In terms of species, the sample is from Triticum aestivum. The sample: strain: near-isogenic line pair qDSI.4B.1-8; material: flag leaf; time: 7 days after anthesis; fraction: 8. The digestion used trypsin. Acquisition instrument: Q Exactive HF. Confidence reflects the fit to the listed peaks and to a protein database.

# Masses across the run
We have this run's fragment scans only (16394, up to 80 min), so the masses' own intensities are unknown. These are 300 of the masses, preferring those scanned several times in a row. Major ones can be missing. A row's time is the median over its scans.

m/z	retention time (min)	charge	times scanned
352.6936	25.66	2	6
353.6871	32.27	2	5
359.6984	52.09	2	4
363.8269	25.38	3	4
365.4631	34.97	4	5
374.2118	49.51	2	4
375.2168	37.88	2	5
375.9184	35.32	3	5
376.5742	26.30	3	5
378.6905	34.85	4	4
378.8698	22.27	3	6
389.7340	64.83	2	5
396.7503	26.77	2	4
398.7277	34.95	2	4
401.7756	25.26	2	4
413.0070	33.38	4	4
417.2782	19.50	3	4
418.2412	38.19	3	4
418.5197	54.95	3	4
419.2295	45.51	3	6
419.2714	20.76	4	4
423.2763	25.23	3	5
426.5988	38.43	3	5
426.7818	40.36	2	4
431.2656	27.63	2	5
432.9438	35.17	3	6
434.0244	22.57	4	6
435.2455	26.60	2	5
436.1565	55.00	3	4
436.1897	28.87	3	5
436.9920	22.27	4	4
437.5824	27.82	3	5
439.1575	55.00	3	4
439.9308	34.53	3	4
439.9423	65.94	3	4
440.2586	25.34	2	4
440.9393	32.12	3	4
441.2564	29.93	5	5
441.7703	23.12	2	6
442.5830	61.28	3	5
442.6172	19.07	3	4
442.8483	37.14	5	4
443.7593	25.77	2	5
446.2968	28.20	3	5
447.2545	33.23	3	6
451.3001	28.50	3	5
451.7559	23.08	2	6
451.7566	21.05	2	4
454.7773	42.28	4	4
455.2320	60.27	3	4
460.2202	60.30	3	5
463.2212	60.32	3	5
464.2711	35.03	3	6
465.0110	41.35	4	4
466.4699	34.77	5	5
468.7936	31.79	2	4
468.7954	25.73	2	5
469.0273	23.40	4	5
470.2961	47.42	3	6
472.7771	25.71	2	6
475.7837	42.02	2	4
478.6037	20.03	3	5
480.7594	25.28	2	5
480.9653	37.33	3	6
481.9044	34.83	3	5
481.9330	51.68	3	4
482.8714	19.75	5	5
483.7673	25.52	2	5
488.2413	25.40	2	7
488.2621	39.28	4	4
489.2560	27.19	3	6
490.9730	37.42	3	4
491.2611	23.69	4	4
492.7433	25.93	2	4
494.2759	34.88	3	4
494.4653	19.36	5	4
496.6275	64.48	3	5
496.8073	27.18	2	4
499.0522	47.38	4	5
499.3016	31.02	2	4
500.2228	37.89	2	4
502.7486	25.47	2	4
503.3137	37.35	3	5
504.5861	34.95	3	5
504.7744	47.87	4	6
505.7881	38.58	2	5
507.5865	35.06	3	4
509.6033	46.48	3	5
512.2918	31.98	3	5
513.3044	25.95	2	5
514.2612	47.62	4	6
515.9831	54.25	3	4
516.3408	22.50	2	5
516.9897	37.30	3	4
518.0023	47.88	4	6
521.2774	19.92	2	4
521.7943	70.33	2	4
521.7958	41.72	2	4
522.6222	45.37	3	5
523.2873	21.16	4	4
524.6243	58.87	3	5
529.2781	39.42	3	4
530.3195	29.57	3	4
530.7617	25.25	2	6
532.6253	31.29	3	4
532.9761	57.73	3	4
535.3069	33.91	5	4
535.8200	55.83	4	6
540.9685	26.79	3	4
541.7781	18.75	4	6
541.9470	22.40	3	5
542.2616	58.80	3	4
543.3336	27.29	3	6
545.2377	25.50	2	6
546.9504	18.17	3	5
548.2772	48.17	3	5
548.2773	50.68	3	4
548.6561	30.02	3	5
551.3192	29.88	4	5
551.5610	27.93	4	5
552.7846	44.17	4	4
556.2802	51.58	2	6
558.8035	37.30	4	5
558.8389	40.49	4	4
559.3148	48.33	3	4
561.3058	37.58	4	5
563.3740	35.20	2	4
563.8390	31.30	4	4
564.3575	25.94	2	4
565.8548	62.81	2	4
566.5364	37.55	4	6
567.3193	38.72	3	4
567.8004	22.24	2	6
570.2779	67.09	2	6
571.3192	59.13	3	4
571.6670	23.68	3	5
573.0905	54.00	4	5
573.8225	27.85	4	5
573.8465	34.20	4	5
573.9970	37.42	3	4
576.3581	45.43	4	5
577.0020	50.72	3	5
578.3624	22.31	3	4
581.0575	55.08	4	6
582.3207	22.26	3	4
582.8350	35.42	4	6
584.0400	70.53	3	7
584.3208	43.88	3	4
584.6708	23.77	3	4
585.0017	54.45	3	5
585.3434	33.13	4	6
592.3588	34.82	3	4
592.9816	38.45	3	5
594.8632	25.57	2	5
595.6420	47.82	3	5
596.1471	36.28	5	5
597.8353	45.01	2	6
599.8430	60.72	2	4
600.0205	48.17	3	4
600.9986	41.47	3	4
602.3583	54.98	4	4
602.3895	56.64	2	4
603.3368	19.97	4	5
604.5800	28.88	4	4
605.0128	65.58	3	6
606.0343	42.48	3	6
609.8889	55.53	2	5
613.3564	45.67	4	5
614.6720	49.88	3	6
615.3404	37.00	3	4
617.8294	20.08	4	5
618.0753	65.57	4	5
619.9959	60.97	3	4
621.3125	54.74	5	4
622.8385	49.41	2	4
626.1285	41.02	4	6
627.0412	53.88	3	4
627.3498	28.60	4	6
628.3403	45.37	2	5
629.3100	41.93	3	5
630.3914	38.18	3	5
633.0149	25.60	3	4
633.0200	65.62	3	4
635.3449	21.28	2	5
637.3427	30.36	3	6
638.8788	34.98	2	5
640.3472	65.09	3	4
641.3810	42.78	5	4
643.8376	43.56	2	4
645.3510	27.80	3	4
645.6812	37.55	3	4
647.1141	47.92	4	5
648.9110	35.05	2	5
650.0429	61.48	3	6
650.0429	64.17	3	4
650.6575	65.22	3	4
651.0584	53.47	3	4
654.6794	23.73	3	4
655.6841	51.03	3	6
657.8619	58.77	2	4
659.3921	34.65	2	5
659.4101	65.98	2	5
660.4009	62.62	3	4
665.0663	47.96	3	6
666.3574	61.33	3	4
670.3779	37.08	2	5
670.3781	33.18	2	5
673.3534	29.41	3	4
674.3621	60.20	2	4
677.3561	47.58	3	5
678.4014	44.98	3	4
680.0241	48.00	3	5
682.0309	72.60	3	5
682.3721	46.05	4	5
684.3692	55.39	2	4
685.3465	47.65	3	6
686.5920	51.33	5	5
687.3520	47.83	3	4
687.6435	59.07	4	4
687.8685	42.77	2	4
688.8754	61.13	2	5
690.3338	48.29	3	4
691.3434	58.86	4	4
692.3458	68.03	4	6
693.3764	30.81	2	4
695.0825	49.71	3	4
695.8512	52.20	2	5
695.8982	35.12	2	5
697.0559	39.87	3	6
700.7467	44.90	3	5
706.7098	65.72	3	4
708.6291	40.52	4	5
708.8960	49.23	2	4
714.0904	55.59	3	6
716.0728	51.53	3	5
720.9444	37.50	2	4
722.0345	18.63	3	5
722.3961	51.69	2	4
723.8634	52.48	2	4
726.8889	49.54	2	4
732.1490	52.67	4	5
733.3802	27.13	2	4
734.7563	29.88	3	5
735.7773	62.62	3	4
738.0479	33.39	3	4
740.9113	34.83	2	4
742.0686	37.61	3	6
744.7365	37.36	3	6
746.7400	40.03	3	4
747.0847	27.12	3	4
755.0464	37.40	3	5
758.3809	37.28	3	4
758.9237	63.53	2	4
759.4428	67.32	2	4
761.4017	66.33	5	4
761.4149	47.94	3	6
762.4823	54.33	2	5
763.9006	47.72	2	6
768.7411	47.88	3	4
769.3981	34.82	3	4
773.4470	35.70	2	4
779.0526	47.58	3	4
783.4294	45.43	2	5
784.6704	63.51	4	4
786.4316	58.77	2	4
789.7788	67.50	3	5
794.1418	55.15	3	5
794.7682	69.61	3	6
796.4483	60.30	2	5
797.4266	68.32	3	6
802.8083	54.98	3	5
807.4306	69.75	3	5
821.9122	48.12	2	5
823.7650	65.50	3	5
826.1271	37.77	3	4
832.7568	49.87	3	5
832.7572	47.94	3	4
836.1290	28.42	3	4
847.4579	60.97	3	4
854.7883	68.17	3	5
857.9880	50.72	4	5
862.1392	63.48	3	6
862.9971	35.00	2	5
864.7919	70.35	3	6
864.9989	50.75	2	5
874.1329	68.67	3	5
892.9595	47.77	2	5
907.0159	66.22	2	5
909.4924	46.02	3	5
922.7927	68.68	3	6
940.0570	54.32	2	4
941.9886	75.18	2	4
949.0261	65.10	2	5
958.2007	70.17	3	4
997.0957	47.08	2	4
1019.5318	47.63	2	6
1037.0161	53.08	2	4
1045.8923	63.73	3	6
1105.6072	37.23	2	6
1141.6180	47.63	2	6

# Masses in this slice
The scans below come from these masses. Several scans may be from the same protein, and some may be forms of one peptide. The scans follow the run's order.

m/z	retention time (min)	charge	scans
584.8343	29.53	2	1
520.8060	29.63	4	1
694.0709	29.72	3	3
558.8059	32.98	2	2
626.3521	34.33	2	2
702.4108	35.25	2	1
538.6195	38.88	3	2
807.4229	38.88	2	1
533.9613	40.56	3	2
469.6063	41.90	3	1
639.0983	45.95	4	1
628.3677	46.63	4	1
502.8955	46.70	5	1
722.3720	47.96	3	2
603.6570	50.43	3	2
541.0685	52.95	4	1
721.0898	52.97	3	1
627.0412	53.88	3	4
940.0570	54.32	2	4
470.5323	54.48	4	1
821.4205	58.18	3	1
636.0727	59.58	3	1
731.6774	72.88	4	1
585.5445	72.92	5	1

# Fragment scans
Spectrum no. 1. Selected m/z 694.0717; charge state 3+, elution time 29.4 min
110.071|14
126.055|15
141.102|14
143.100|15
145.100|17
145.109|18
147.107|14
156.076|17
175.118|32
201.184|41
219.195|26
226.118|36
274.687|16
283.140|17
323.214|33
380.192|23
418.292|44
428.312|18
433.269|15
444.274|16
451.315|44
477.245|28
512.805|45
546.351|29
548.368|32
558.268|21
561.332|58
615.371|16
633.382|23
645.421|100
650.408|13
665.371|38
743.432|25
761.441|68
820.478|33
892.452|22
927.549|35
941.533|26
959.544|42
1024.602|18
Fragment annotation:
226.118: internal-QP
274.687: y2(2+)
283.140: internal-PGQ
323.214: y3(2+)
380.192: internal-PPGQ
418.292: b1
451.315: y1
477.245: internal-PPPGQ
512.805: y7(2+)
546.351: b2
548.368: y2
561.332: y8(2+)
615.371: b3-18
633.382: b3
645.421: y3
743.432: b4-18
761.441: b4
927.549: y6
941.533: b6-18
959.544: b6
1024.602: y7
Peptide candidates:
1) [+304.2054]-LQSQPTPPPGQPPK[+304.2054] - firm
From: Mitochondrial carnitine/acylcarnitine carrier-like protein (LOC123050089, A0A3B5XZD5)

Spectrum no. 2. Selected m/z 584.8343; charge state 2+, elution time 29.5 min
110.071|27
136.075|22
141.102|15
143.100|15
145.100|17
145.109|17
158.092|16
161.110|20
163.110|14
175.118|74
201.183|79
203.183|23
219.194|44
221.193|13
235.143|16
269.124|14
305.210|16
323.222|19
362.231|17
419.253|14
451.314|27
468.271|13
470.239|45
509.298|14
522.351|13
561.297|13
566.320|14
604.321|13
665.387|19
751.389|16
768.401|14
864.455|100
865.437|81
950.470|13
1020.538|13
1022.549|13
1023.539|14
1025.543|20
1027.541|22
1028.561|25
Fragment annotation:
158.092: y1-17
175.118: y1
305.210: intact tag
362.231: b1
509.298: b2
561.297: y5
665.387: b4
Peptide candidates:
1) [+304.2054]-GFVGVTER - firm
From: glycine--tRNA ligase (CFC21_094979, A0A9R1MX31)

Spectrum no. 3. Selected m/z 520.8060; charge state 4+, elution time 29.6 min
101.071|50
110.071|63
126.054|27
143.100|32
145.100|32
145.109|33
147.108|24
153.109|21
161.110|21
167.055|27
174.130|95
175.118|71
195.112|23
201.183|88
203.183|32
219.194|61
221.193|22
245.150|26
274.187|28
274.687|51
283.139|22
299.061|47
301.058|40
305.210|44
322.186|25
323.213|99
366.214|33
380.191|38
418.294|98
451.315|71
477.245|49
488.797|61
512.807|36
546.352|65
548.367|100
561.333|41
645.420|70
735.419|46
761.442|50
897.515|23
The same neutral mass as scan 1, in a different charge state and at about the same time. Shared peaks include that scan's b4, y1, y2, y2(2+), y3, y3(2+), y7(2+) and y8(2+).
Fragment annotation:
101.071: immonium Q
274.687: y2(2+)
283.139: internal-PGQ
305.210: intact tag
323.213: y3(2+)
380.191: internal-PPGQ
418.294: b1
451.315: y1
477.245: internal-PPPGQ
512.807: y7(2+)
546.352: b2
548.367: y2
561.333: y8(2+)
645.420: y3
761.442: b4
Peptide candidates:
1) [+304.2054]-LQSQPTPPPGQPPK[+304.2054] - firm
From: Mitochondrial carnitine/acylcarnitine carrier-like protein (LOC123050089, A0A3B5XZD5)

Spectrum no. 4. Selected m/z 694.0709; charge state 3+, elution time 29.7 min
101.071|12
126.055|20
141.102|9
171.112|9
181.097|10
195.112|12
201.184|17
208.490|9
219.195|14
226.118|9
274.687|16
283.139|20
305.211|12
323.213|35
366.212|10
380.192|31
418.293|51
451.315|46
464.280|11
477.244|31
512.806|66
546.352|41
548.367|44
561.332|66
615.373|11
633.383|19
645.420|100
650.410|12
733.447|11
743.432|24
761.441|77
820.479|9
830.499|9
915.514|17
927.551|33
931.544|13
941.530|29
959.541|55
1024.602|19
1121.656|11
Same precursor as scan 1 and at about the same time. The peaks in common include scan 1's y2, y2(2+), y3, y3(2+), y6, y7, y7(2+) and y8(2+).
Fragment annotation:
101.071: immonium Q
195.112: internal-PP
226.118: internal-QP
274.687: y2(2+)
283.139: internal-PGQ
305.211: intact tag
323.213: y3(2+)
380.192: internal-PPGQ
418.293: b1
451.315: y1
464.280: y6(2+)
477.244: internal-PPPGQ
512.806: y7(2+)
546.352: b2
548.367: y2
561.332: y8(2+)
615.373: b3-18
633.383: b3
645.420: y3
733.447: a4
743.432: b4-18
761.441: b4
830.499: y5
927.551: y6
931.544: a6
941.530: b6-18
959.541: b6
1024.602: y7
1121.656: y8
Peptide candidates:
1) [+304.2054]-LQSQPTPPPGQPPK[+304.2054] - firm
From: Mitochondrial carnitine/acylcarnitine carrier-like protein (LOC123050089, A0A3B5XZD5)

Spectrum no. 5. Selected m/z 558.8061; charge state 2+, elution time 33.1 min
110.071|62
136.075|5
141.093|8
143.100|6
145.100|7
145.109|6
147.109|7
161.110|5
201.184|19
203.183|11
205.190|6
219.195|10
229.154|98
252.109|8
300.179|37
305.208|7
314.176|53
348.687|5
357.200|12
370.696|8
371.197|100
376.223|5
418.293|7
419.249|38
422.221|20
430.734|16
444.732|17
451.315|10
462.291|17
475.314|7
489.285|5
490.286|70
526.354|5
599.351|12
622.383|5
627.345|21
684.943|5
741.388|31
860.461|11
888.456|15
Fragment annotation: none made
Peptide candidates: not identified

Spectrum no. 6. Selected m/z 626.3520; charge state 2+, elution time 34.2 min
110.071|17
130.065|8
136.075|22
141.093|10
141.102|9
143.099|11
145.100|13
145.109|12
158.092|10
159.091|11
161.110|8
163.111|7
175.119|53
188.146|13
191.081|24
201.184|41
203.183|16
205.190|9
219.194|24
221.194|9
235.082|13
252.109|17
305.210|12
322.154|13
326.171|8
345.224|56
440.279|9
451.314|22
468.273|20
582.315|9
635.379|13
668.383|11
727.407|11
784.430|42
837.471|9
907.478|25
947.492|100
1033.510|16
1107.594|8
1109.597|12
Fragment annotation:
136.075: immonium Y
158.092: y1-17
175.119: y1
305.210: intact tag
326.171: internal-PLD
345.224: y3
440.279: a1
468.273: b1
582.315: b3
727.407: y7
784.430: y8
907.478: b6
Peptide candidates:
1) [+304.2054]-YGGPLDVAR - firm
From: Mitochondrial carnitine/acylcarnitine carrier-like protein (LOC123050089, A0A3B5XZD5)

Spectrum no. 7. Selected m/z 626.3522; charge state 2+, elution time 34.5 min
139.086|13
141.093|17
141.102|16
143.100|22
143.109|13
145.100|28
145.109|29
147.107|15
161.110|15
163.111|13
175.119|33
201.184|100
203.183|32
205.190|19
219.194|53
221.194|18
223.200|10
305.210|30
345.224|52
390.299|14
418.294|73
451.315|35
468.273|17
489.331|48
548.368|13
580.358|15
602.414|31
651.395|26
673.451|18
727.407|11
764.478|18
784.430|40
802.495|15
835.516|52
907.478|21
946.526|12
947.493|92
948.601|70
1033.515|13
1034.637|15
Same precursor as scan 6 and at about the same time. Recurring here: scan 6's b1, b6, y1, y3, y7 and y8.
Fragment annotation:
175.119: y1
305.210: intact tag
345.224: y3
468.273: b1
727.407: y7
784.430: y8
907.478: b6
Peptide candidates:
1) [+304.2054]-YGGPLDVAR - good
From: Mitochondrial carnitine/acylcarnitine carrier-like protein (LOC123050089, A0A3B5XZD5)

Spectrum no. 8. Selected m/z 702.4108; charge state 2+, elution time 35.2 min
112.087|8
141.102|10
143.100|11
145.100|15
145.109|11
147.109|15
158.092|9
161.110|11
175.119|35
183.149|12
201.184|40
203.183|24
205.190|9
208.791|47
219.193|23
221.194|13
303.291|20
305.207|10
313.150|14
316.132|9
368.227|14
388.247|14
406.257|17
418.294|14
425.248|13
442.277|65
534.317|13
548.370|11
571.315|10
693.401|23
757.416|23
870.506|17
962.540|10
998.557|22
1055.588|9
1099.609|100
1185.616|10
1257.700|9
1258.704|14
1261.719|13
Fragment annotation:
112.087: immonium R-17
158.092: y1-17
175.119: y1
368.227: y3-17
406.257: b1
425.248: y4-17
442.277: y4
534.317: b2
571.315: y5
693.401: parent-18(2+)
757.416: y7
870.506: y8
962.540: b6
998.557: y9
Peptide candidates:
1) [+304.2054]-TQLSVEGPIR - firm
From: Plastid lipid-associated protein/fibrillin conserved domain-containing protein (CFC21_019261, A0A9R1E528)

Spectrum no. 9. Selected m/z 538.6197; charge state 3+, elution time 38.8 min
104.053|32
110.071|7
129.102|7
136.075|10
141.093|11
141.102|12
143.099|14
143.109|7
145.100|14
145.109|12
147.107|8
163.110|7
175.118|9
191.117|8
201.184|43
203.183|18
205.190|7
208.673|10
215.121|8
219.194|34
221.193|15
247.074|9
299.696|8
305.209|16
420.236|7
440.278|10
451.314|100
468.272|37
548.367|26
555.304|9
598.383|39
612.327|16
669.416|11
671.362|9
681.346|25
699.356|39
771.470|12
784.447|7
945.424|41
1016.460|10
Fragment annotation:
104.053: immonium M
136.075: immonium Y
247.074: internal-MD
299.696: y2(2+)
305.209: intact tag
440.278: a1
451.314: y1
468.272: b1
555.304: b2
598.383: y2
612.327: b3
669.416: y3
671.362: a4
681.346: b4-18
699.356: b4
784.447: y4
945.424: b6
1016.460: b7
Peptide candidates:
1) [+304.2054]-YSGSMDAFK[+304.2054] - firm
From: Mitochondrial carnitine/acylcarnitine carrier-like protein (LOC123050089, A0A3B5XZD5)

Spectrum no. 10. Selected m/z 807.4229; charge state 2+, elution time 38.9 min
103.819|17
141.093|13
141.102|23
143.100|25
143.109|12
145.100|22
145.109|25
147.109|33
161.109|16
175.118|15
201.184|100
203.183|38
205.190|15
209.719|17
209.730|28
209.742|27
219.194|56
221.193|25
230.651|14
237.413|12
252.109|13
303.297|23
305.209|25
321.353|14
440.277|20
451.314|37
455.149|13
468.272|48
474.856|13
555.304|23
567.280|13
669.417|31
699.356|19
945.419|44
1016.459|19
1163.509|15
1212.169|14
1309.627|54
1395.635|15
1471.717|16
The same neutral mass as scan 9, at another charge and at about the same time. Shared peaks include scan 9's b1, b2, b4, b6, b7, y1 and y3.
Fragment annotation:
305.209: intact tag
440.277: a1
451.314: y1
468.272: b1
555.304: b2
669.417: y3
699.356: b4
945.419: b6
1016.459: b7
Peptide candidates:
1) [+304.2054]-YSGSMDAFK[+304.2054] - firm
From: Mitochondrial carnitine/acylcarnitine carrier-like protein (LOC123050089, A0A3B5XZD5)

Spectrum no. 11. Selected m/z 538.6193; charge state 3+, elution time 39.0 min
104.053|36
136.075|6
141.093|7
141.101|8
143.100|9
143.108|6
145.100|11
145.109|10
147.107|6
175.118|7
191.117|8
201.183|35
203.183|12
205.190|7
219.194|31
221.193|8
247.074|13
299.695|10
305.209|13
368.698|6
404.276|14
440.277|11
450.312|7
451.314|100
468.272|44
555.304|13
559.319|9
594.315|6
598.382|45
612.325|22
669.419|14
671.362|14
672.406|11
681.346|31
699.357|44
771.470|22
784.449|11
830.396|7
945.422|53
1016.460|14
Same precursor as scan 9 and at about the same time. Shared peaks include that scan's b4, b6, b7, y1, y2, y2(2+), y3 and y4.
Fragment annotation:
104.053: immonium M
136.075: immonium Y
247.074: internal-MD
299.695: y2(2+)
305.209: intact tag
440.277: a1
451.314: y1
468.272: b1
555.304: b2
594.315: b3-18
598.382: y2
612.325: b3
669.419: y3
671.362: a4
681.346: b4-18
699.357: b4
784.449: y4
830.396: b5
945.422: b6
1016.460: b7
Peptide candidates:
1) [+304.2054]-YSGSMDAFK[+304.2054] - firm
From: Mitochondrial carnitine/acylcarnitine carrier-like protein (LOC123050089, A0A3B5XZD5)

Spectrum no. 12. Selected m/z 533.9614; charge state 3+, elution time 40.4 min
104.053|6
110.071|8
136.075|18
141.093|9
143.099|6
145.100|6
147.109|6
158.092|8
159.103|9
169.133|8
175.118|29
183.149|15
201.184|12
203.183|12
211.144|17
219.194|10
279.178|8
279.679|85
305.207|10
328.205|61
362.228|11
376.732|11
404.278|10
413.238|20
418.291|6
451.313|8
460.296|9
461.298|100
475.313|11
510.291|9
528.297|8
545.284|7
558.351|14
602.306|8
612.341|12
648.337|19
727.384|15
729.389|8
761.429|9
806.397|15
Fragment annotation:
104.053: immonium M
136.075: immonium Y
158.092: y1-17
175.118: y1
362.228: b1
475.313: b2
528.297: b7(2+)
545.284: y5
602.306: y6
612.341: b9(2+)
806.397: y8
Peptide candidates:
1) [+304.2054]-GLYRGFGPAMAR - firm
From: Mitochondrial carnitine/acylcarnitine carrier-like protein (LOC123050089, A0A3B5XZD5)

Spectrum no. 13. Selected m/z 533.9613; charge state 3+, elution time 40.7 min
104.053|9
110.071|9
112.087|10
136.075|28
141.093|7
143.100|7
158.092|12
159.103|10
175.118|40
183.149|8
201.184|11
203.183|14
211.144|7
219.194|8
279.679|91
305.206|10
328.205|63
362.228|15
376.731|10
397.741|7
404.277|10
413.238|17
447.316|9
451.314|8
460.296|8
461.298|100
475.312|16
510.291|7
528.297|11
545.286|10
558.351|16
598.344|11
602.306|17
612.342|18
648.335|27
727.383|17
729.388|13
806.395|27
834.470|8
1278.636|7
Same precursor as scan 12 and at about the same time. Recurring here: that scan's b1, b2, b7(2+), b9(2+), y1, y5, y6 and y8.
Fragment annotation:
104.053: immonium M
112.087: immonium R-17
136.075: immonium Y
158.092: y1-17
175.118: y1
362.228: b1
397.741: b4(2+)
447.316: a2
475.312: b2
528.297: b7(2+)
545.286: y5
602.306: y6
612.342: b9(2+)
806.395: y8
834.470: b5-17
Peptide candidates:
1) [+304.2054]-GLYRGFGPAMAR - firm
From: Mitochondrial carnitine/acylcarnitine carrier-like protein (LOC123050089, A0A3B5XZD5)

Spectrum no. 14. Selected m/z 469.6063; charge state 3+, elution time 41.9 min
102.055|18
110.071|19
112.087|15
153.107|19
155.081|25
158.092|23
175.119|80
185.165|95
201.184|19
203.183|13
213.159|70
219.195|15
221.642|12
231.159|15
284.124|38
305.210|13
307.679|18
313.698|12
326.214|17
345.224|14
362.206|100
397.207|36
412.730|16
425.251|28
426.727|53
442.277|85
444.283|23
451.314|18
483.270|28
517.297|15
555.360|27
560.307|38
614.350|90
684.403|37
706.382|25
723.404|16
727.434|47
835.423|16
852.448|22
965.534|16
Fragment annotation:
102.055: immonium E
112.087: immonium R-17
155.081: internal-PG
158.092: y1-17
175.119: y1
221.642: y4(2+)
231.159: b1(2+)
305.210: intact tag
345.224: y3
362.206: b3(2+)
397.207: internal-ELPG
425.251: y4-17
426.727: b4(2+)
442.277: y4
483.270: b5(2+)
555.360: y5
560.307: b7(2+)
684.403: y6
706.382: b3-17
723.404: b3
835.423: b4-17
852.448: b4
965.534: b5
Peptide candidates:
1) [+304.2054]-RFDELPGLR - firm
From: Phospholipase A1 (LOC123070378, A0A9R1JUJ2)

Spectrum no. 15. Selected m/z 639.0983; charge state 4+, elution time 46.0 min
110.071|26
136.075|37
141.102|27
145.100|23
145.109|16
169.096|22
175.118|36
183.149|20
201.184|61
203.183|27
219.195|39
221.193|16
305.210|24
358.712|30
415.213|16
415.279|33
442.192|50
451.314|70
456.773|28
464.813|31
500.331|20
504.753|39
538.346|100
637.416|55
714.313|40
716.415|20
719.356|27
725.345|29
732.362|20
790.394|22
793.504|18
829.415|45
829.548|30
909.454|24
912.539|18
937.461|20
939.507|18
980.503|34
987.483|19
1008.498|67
Fragment annotation:
110.071: immonium H
305.210: intact tag
442.192: internal-PAGTD
451.314: y1
504.753: b10(2+)
538.346: y2
637.416: y3
719.356: b7
725.345: b15(2+)
790.394: b8
793.504: y5
909.454: b19(2+)
937.461: b9
980.503: a10
1008.498: b10
Peptide candidates:
1) VHRPGGDAFAPAGTDPLTGVVSK[+304.2054] - good
From: Alpha/beta hydrolase fold-3 domain-containing protein (CFC21_108147, A0A9R1NBC3)

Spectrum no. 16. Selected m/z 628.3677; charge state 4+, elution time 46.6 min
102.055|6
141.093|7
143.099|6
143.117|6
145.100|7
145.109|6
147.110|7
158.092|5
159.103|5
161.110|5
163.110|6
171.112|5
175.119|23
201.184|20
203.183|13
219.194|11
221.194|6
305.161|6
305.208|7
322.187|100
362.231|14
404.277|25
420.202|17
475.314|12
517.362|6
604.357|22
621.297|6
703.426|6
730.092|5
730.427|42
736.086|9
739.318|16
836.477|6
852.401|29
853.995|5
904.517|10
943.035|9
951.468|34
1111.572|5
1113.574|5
Fragment annotation:
102.055: immonium E
158.092: y1-17
175.119: y1
305.161: y2-17
322.187: y2
362.231: b1
475.314: b2
604.357: b3
621.297: y5
703.426: b4
730.427: b15(3+)
853.995: y12(2+)
904.517: y13(2+)
Peptide candidates:
1) [+304.2054]-GIEVTSISRPIK[+304.2054]PSDFR - firm
From: acid phosphatase (LOC123157825, A0A3B6SGI2)
Likely interfering peptide: [+304.2054]-VIGFDNMR (2+), giving y3 420.202, b2 517.362, y6 739.318, b5 836.477, y7 852.401

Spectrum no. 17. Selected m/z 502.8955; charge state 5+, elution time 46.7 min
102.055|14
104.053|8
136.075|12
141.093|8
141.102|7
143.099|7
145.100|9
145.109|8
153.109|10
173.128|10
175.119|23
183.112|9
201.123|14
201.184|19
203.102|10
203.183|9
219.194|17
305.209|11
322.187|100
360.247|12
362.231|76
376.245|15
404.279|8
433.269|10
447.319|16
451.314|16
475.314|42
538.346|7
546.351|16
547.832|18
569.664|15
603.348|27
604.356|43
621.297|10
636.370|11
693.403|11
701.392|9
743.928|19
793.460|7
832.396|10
The same neutral mass as scan 16, in a different charge state and at about the same time. Shared peaks include scan 16's b1, b2, b3, y1, y2 and y5.
Fragment annotation:
102.055: immonium E
173.128: internal-VT-28
175.119: y1
183.112: internal-VT-18
201.123: internal-VT
305.209: intact tag
322.187: y2
362.231: b1
447.319: a2
475.314: b2
569.664: y12(3+)
603.348: y13(3+)
604.356: b3
621.297: y5
636.370: y14(3+)
Peptide candidates:
1) [+304.2054]-GIEVTSISRPIK[+304.2054]PSDFR - firm
From: acid phosphatase (LOC123157825, A0A3B6SGI2)

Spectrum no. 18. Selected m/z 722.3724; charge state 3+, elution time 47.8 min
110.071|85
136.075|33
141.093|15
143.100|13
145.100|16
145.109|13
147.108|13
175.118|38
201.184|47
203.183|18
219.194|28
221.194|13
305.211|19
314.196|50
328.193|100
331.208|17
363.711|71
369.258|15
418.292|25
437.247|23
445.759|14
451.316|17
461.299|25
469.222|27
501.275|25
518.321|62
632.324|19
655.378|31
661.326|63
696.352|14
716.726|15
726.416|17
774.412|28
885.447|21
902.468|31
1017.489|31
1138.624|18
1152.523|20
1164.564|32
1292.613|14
Fragment annotation:
110.071: immonium H
175.118: y1
305.211: intact tag
328.193: b4(2+)
331.208: y3
363.711: b5(2+)
437.247: b6(2+)
461.299: b2
501.275: b7(2+)
518.321: b3
632.324: b9(2+)
655.378: b4
661.326: y7
696.352: b10(2+)
726.416: b5
774.412: y8
885.447: y9-17
902.468: y9
1017.489: y10
1164.564: y11
1292.613: y12
Peptide candidates:
1) [+304.2054]-GVGHAFQFDQLGSGEGVR - firm
From: Alpha/beta hydrolase fold-3 domain-containing protein (CFC21_108147, A0A9R1NBC3)

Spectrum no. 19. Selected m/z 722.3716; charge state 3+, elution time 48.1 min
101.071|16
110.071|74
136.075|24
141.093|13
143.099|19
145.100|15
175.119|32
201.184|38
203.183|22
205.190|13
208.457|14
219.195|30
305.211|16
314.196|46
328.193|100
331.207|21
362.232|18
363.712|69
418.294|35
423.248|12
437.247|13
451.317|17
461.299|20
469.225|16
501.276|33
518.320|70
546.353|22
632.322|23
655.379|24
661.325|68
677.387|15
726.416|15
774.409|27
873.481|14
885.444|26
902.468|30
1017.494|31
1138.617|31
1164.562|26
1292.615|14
The same precursor as scan 18 and at about the same time. Recurring here: that scan's y1, y3, y7, y8, y9, y10, y11 and y12.
Fragment annotation:
101.071: immonium Q
110.071: immonium H
175.119: y1
305.211: intact tag
328.193: b4(2+)
331.207: y3
362.232: b1
363.712: b5(2+)
437.247: b6(2+)
461.299: b2
501.276: b7(2+)
518.320: b3
632.322: b9(2+)
655.379: b4
661.325: y7
726.416: b5
774.409: y8
873.481: b6
885.444: y9-17
902.468: y9
1017.494: y10
1164.562: y11
1292.615: y12
Peptide candidates:
1) [+304.2054]-GVGHAFQFDQLGSGEGVR - firm
From: Alpha/beta hydrolase fold-3 domain-containing protein (CFC21_108147, A0A9R1NBC3)

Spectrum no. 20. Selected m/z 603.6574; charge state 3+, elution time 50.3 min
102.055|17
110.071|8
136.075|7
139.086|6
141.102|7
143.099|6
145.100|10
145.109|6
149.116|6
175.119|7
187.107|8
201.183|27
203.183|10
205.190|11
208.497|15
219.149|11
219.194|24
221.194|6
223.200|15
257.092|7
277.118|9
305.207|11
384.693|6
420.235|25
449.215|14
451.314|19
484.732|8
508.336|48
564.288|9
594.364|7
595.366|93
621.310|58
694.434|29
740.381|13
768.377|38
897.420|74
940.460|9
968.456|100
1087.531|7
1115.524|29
Fragment annotation:
102.055: immonium E
187.107: internal-VS
277.118: internal-FE
420.235: b1
451.314: y1
508.336: y2
564.288: b3
595.366: y3
621.310: b4
694.434: y4
740.381: a5
768.377: b5
897.420: b6
940.460: a7
968.456: b7
1087.531: a8
1115.524: b8
Peptide candidates:
1) [+304.2054]-DSGGFEAFVSGK[+304.2054] - firm
From: Plastid lipid-associated protein/fibrillin conserved domain-containing protein (CFC21_019261, A0A9R1E528)

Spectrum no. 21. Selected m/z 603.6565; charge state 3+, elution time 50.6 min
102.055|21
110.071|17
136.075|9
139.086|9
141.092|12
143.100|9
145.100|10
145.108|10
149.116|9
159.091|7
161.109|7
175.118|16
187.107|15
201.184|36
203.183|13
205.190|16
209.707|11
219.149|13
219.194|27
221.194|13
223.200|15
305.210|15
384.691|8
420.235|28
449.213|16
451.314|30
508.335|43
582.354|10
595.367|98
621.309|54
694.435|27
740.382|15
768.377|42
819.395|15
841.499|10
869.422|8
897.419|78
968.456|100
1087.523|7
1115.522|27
The same precursor as scan 20 and at about the same time. The peaks in common include scan 20's b5, b6, b7, b8, y1, y2, y3 and y4.
Fragment annotation:
102.055: immonium E
187.107: internal-VS
305.210: intact tag
420.235: b1
451.314: y1
508.335: y2
595.367: y3
621.309: b4
694.435: y4
740.382: a5
768.377: b5
841.499: y5
869.422: a6
897.419: b6
968.456: b7
1087.523: a8
1115.522: b8
Peptide candidates:
1) [+304.2054]-DSGGFEAFVSGK[+304.2054] - firm
From: Plastid lipid-associated protein/fibrillin conserved domain-containing protein (CFC21_019261, A0A9R1E528)

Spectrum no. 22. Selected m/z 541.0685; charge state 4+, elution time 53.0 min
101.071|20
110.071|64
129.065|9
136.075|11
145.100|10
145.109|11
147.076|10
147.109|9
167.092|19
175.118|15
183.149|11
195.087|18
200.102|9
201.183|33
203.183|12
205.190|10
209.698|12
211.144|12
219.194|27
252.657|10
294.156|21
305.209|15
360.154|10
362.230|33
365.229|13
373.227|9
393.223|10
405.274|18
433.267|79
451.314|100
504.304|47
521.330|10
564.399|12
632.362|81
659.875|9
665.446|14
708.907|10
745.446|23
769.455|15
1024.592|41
Fragment annotation:
101.071: immonium Q
110.071: immonium H
167.092: internal-GH-28
195.087: internal-GH
200.102: internal-AQ
294.156: internal-VGH
305.209: intact tag
360.154: internal-PFD
362.230: b1
393.223: internal-VVGH
405.274: a2
433.267: b2
451.314: y1
504.304: b3
564.399: y2
632.362: b4
665.446: y3
708.907: y10(2+)
745.446: b5
1024.592: y6
Peptide candidates:
1) [+304.2054]-GAAQLVVGHPFDTIK[+304.2054] - firm
From: Mitochondrial carnitine/acylcarnitine carrier-like protein (LOC123050089, A0A3B5XZD5)

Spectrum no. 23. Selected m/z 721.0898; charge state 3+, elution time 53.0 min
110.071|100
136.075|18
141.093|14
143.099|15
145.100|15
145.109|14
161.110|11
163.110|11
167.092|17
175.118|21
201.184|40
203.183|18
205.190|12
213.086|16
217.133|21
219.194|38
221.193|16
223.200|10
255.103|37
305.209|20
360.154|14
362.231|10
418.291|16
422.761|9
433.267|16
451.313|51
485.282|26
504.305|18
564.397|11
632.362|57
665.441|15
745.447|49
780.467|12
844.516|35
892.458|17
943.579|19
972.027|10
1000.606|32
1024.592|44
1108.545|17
Same neutral mass as scan 22, at another charge and at about the same time. The peaks in common include scan 22's b2, b3, b4, b5, y1, y2, y3 and y6.
Fragment annotation:
110.071: immonium H
305.209: intact tag
360.154: internal-PFD
362.231: b1
433.267: b2
451.313: y1
504.305: b3
564.397: y2
632.362: b4
665.441: y3
745.447: b5
780.467: y4
844.516: b6
943.579: b7
1000.606: b8
1024.592: y6
Peptide candidates:
1) [+304.2054]-GAAQLVVGHPFDTIK[+304.2054] - firm
From: Mitochondrial carnitine/acylcarnitine carrier-like protein (LOC123050089, A0A3B5XZD5)

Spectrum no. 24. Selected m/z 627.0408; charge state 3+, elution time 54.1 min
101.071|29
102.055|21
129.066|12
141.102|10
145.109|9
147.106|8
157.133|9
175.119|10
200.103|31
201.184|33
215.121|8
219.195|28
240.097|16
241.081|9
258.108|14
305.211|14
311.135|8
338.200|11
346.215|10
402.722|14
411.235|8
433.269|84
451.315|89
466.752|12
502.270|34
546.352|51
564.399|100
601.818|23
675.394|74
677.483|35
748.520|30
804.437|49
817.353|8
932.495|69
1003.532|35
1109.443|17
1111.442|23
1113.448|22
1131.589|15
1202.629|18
Fragment annotation:
101.071: immonium Q
102.055: immonium E
200.103: internal-QA
240.097: internal-EQ-18
258.108: internal-EQ
305.211: intact tag
433.269: b1
451.315: y1
546.352: b2
564.399: y2
675.394: b3
677.483: y3
748.520: y4
804.437: b4
932.495: b5
1003.532: b6
1131.589: b7
1202.629: b8
Peptide candidates:
1) [+304.2054]-QLEEQAQAILK[+304.2054] - firm
From: ATP synthase subunit b', chloroplastic (LOC123097873, A0A3B6JJL9)

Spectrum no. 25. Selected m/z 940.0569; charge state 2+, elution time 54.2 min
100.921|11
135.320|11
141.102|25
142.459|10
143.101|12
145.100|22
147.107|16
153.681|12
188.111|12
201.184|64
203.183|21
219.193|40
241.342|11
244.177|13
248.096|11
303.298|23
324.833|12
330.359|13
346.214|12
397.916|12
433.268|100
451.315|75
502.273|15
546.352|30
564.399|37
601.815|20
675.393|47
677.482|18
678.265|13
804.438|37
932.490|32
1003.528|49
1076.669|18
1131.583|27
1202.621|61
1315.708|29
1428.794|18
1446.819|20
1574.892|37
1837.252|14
The same neutral mass as scan 24, in a different charge state and at about the same time. The peaks in common include that scan's b4, b5, b6, b7, b8, y1, y2 and y3.
Fragment annotation:
433.268: b1
451.315: y1
546.352: b2
564.399: y2
675.393: b3
677.482: y3
804.438: b4
932.490: b5
1003.528: b6
1131.583: b7
1202.621: b8
1315.708: b9
1428.794: b10
Peptide candidates:
1) [+304.2054]-QLEEQAQAILK[+304.2054] - firm
From: ATP synthase subunit b', chloroplastic (LOC123097873, A0A3B6JJL9)

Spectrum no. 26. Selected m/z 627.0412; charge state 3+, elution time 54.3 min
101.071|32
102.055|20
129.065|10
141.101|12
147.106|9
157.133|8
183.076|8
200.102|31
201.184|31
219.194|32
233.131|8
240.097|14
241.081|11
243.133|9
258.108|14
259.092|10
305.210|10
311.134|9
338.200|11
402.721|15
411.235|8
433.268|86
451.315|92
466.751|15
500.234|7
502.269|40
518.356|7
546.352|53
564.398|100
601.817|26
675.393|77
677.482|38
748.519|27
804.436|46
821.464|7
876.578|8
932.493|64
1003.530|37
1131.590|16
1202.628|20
Same precursor as scan 24 and at about the same time. Recurring here: scan 24's b5, b6, b7, b8, y1, y2, y3 and y4.
Fragment annotation:
101.071: immonium Q
102.055: immonium E
200.102: internal-QA
240.097: internal-EQ-18
241.081: internal-EE-18
243.133: internal-LE
258.108: internal-EQ
259.092: internal-EE
305.210: intact tag
433.268: b1
451.315: y1
500.234: internal-LEEQ
518.356: a2
546.352: b2
564.398: y2
675.393: b3
677.482: y3
748.519: y4
804.436: b4
876.578: y5
932.493: b5
1003.530: b6
1131.590: b7
1202.628: b8
Peptide candidates:
1) [+304.2054]-QLEEQAQAILK[+304.2054] - firm
From: ATP synthase subunit b', chloroplastic (LOC123097873, A0A3B6JJL9)

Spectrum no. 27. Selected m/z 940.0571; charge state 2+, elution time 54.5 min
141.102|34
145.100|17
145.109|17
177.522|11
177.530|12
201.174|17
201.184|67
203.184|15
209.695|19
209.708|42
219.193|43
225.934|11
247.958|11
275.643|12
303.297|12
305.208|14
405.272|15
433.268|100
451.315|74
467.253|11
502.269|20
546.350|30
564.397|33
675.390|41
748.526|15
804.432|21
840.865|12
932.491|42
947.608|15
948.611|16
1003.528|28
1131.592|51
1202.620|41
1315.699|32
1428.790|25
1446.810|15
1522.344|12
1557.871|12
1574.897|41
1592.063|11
Same precursor as scan 25 and at about the same time. Shared peaks include that scan's b5, b6, b7, b8, b9, b10, y1 and y2.
Fragment annotation:
305.208: intact tag
405.272: a1
433.268: b1
451.315: y1
546.350: b2
564.397: y2
675.390: b3
804.432: b4
932.491: b5
947.608: y6
948.611: y6 M+1
1003.528: b6
1131.592: b7
1202.620: b8
1315.699: b9
1428.790: b10
Peptide candidates:
1) [+304.2054]-QLEEQAQAILK[+304.2054] - firm
From: ATP synthase subunit b', chloroplastic (LOC123097873, A0A3B6JJL9)

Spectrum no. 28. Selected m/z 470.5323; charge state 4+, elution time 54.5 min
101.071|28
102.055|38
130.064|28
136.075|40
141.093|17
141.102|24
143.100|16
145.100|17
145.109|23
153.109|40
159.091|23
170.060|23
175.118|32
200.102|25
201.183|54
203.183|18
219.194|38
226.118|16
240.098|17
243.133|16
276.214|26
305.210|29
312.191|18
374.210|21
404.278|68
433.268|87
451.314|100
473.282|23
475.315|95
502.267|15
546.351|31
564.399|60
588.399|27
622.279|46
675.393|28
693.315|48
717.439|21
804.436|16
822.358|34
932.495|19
The same neutral mass as scan 27, in a different charge state and at about the same time. The peaks in common include scan 27's b1, b2, b3, b4, b5, y1 and y2.
Fragment annotation:
101.071: immonium Q
102.055: immonium E
305.210: intact tag
433.268: b1
451.314: y1
546.351: b2
564.399: y2
675.393: b3
804.436: b4
932.495: b5
Peptide candidates:
1) [+304.2054]-QLEEQAQAILK[+304.2054] - firm
From: ATP synthase subunit b', chloroplastic (LOC123097873, A0A3B6JJL9)
Likely interfering peptide: [+304.2054]-VALEAC[+45.9877]VQAR (3+), giving y1 175.118, y3 374.210, y4 473.282, b2 475.315, b3 588.399, y5 622.279, y6 693.315, b4 717.439, y7 822.358

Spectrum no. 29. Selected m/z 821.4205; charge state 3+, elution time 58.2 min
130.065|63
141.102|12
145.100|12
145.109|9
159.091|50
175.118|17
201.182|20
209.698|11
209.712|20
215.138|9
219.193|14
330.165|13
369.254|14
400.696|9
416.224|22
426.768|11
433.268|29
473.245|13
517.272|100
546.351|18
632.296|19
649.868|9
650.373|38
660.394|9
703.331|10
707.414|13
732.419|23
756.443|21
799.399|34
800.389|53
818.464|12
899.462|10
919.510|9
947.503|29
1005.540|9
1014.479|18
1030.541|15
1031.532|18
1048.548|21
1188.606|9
Fragment annotation:
159.091: immonium W
175.118: y1
215.138: internal-TL
330.165: internal-TLD
400.696: y8(2+)
416.224: y4
433.268: b1
517.272: y5
546.351: b2
632.296: y6
660.394: b3
703.331: y7
800.389: y8
818.464: b5
899.462: y9
919.510: a6
947.503: b6
1014.479: y10
1030.541: b7-18
1031.532: b7-17
1048.548: b7
Peptide candidates:
1) [+304.2054]-QLNTGETWTLDVPADTPSGR - firm
From: Thaumatin-like protein (LOC123187513, A0A3B6U2C6)

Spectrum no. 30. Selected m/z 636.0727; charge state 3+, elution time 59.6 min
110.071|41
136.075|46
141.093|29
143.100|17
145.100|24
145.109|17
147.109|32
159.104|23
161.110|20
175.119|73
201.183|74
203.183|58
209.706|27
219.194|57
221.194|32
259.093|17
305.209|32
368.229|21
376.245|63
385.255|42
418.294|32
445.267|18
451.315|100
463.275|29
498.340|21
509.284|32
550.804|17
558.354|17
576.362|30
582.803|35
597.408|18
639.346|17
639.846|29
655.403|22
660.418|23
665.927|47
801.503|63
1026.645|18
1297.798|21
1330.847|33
Fragment annotation:
175.119: y1
305.209: intact tag
368.229: y3-17
376.245: b1
385.255: y3
445.267: b2-18
463.275: b2
498.340: y4
558.354: b3-18
576.362: b3
597.408: y5
655.403: b7(2+)
665.927: y9(2+)
801.503: b10-17(2+)
1330.847: y9
Peptide candidates:
1) [+304.2054]-ASLPGFK[+304.2054]VLPLR - firm
From: Peptidylprolyl isomerase (CFC21_015328, A0A9R1J065)

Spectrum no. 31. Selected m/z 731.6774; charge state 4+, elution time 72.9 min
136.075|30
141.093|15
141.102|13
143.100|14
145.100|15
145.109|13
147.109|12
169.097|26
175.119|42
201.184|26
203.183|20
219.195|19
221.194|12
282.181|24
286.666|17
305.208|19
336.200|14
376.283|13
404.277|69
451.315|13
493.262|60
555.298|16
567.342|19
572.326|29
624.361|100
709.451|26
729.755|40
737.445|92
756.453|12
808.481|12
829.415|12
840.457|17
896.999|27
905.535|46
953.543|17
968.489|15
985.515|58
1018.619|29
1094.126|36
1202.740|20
Fragment annotation:
136.075: immonium Y
141.102: internal-PA-28
169.097: internal-PA
175.119: y1
282.181: internal-LPA
286.666: y5(2+)
336.200: y6(2+)
376.283: a1
404.277: b1
493.262: y9(2+)
555.298: y5-17
567.342: b2
572.326: y5
624.361: b3
709.451: a4
729.755: y17(3+)
737.445: b4
808.481: internal-LFK[+304.2054]D
840.457: y12(2+)
896.999: y13(2+)
905.535: b6
953.543: y14(2+)
968.489: y9-17
985.515: y9
1018.619: b7
1094.126: y17(2+)
Peptide candidates:
1) [+304.2054]-VYGLPALILFK[+304.2054]DGQEVPGSRR - firm
From: Thioredoxin domain-containing protein (CFC21_026491, A0A9R1EKR6)

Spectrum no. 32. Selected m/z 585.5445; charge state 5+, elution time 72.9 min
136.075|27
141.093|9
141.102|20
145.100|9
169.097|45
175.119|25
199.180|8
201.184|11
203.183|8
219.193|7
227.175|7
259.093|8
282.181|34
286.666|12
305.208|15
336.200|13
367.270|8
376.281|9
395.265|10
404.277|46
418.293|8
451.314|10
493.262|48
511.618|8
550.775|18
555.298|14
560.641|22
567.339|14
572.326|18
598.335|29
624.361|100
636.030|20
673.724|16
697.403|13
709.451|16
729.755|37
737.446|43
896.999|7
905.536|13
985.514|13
The same neutral mass as scan 31, at another charge and at about the same time. Shared peaks include that scan's y1, y5, y5(2+), y6(2+), y9, y9(2+), y13(2+) and y17(3+).
Fragment annotation:
136.075: immonium Y
141.102: internal-PA-28
169.097: internal-PA
175.119: y1
199.180: internal-LI-28
227.175: internal-LI
282.181: internal-LPA
286.666: y5(2+)
336.200: y6(2+)
376.281: a1
395.265: internal-LPAL
404.277: b1
493.262: y9(2+)
511.618: y11(3+)
550.775: y10(2+)
555.298: y5-17
560.641: y12(3+)
567.339: b2
572.326: y5
598.335: y13(3+)
624.361: b3
636.030: y14(3+)
673.724: y15(3+)
697.403: y16(3+)
709.451: a4
729.755: y17(3+)
737.446: b4
896.999: y13(2+)
905.536: b6
985.514: y9
Peptide candidates:
1) [+304.2054]-VYGLPALILFK[+304.2054]DGQEVPGSRR - firm
From: Thioredoxin domain-containing protein (CFC21_026491, A0A9R1EKR6)

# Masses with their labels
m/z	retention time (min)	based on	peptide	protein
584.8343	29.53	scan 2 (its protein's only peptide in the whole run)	[+304.2054]-GFVGVTER	glycine--tRNA ligase (A0A9R1MX31) (rests on one peptide)
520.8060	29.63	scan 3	[+304.2054]-LQSQPTPPPGQPPK[+304.2054]	Mitochondrial carnitine/acylcarnitine carrier-like protein (A0A3B5XZD5)
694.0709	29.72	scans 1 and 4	[+304.2054]-LQSQPTPPPGQPPK[+304.2054]	Mitochondrial carnitine/acylcarnitine carrier-like protein (A0A3B5XZD5)
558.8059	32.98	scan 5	not assigned	-
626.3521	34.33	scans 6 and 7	[+304.2054]-YGGPLDVAR	Mitochondrial carnitine/acylcarnitine carrier-like protein (A0A3B5XZD5)
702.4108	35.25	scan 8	[+304.2054]-TQLSVEGPIR	Plastid lipid-associated protein/fibrillin conserved domain-containing protein (A0A9R1E528)
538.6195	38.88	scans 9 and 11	[+304.2054]-YSGSMDAFK[+304.2054]	Mitochondrial carnitine/acylcarnitine carrier-like protein (A0A3B5XZD5)
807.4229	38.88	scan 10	[+304.2054]-YSGSMDAFK[+304.2054]	Mitochondrial carnitine/acylcarnitine carrier-like protein (A0A3B5XZD5)
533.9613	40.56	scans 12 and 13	[+304.2054]-GLYRGFGPAMAR	Mitochondrial carnitine/acylcarnitine carrier-like protein (A0A3B5XZD5)
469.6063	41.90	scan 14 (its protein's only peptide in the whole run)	[+304.2054]-RFDELPGLR	Phospholipase A1 (A0A9R1JUJ2) (rests on one peptide)
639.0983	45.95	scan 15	VHRPGGDAFAPAGTDPLTGVVSK[+304.2054]	Alpha/beta hydrolase fold-3 domain-containing protein (A0A9R1NBC3)
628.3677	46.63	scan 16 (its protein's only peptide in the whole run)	[+304.2054]-GIEVTSISRPIK[+304.2054]PSDFR	acid phosphatase (A0A3B6SGI2) (rests on one peptide)
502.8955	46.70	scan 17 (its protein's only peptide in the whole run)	[+304.2054]-GIEVTSISRPIK[+304.2054]PSDFR	acid phosphatase (A0A3B6SGI2) (rests on one peptide)
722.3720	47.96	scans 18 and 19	[+304.2054]-GVGHAFQFDQLGSGEGVR	Alpha/beta hydrolase fold-3 domain-containing protein (A0A9R1NBC3)
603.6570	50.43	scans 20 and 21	[+304.2054]-DSGGFEAFVSGK[+304.2054]	Plastid lipid-associated protein/fibrillin conserved domain-containing protein (A0A9R1E528)
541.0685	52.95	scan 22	[+304.2054]-GAAQLVVGHPFDTIK[+304.2054]	Mitochondrial carnitine/acylcarnitine carrier-like protein (A0A3B5XZD5)
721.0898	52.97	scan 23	[+304.2054]-GAAQLVVGHPFDTIK[+304.2054]	Mitochondrial carnitine/acylcarnitine carrier-like protein (A0A3B5XZD5)
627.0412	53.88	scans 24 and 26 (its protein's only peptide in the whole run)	[+304.2054]-QLEEQAQAILK[+304.2054]	ATP synthase subunit b', chloroplastic (A0A3B6JJL9) (rests on one peptide)
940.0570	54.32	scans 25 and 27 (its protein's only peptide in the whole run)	[+304.2054]-QLEEQAQAILK[+304.2054]	ATP synthase subunit b', chloroplastic (A0A3B6JJL9) (rests on one peptide)
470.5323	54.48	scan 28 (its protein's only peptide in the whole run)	[+304.2054]-QLEEQAQAILK[+304.2054]	ATP synthase subunit b', chloroplastic (A0A3B6JJL9) (rests on one peptide)
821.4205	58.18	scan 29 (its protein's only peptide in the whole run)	[+304.2054]-QLNTGETWTLDVPADTPSGR	Thaumatin-like protein (A0A3B6U2C6) (rests on one peptide)
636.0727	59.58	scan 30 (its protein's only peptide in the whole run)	[+304.2054]-ASLPGFK[+304.2054]VLPLR	Peptidylprolyl isomerase (A0A9R1J065) (rests on one peptide)
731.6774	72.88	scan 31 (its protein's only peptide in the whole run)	[+304.2054]-VYGLPALILFK[+304.2054]DGQEVPGSRR	Thioredoxin domain-containing protein (A0A9R1EKR6) (rests on one peptide)
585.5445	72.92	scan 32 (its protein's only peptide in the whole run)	[+304.2054]-VYGLPALILFK[+304.2054]DGQEVPGSRR	Thioredoxin domain-containing protein (A0A9R1EKR6) (rests on one peptide)

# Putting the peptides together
- Scans 1, 3, 4, 6, 7, 9, 10, 11, 12, 13, 22 and 23: 5 peptides of Mitochondrial carnitine/acylcarnitine carrier-like protein (LOC123050089, A0A3B5XZD5). These scans cover residues 84-98, 101-114, 241-249, 339-347 and 357-368 of its 387 residues.
- Scans 8, 20 and 21: 2 peptides of Plastid lipid-associated protein/fibrillin conserved domain-containing protein (CFC21_019261, A0A9R1E528). These scans cover residues 73-84 and 188-197 of its 305 residues.
- Scans 15, 18 and 19: 2 peptides of Alpha/beta hydrolase fold-3 domain-containing protein (CFC21_108147, A0A9R1NBC3). These scans cover residues 23-45 and 287-304 of its 315 residues.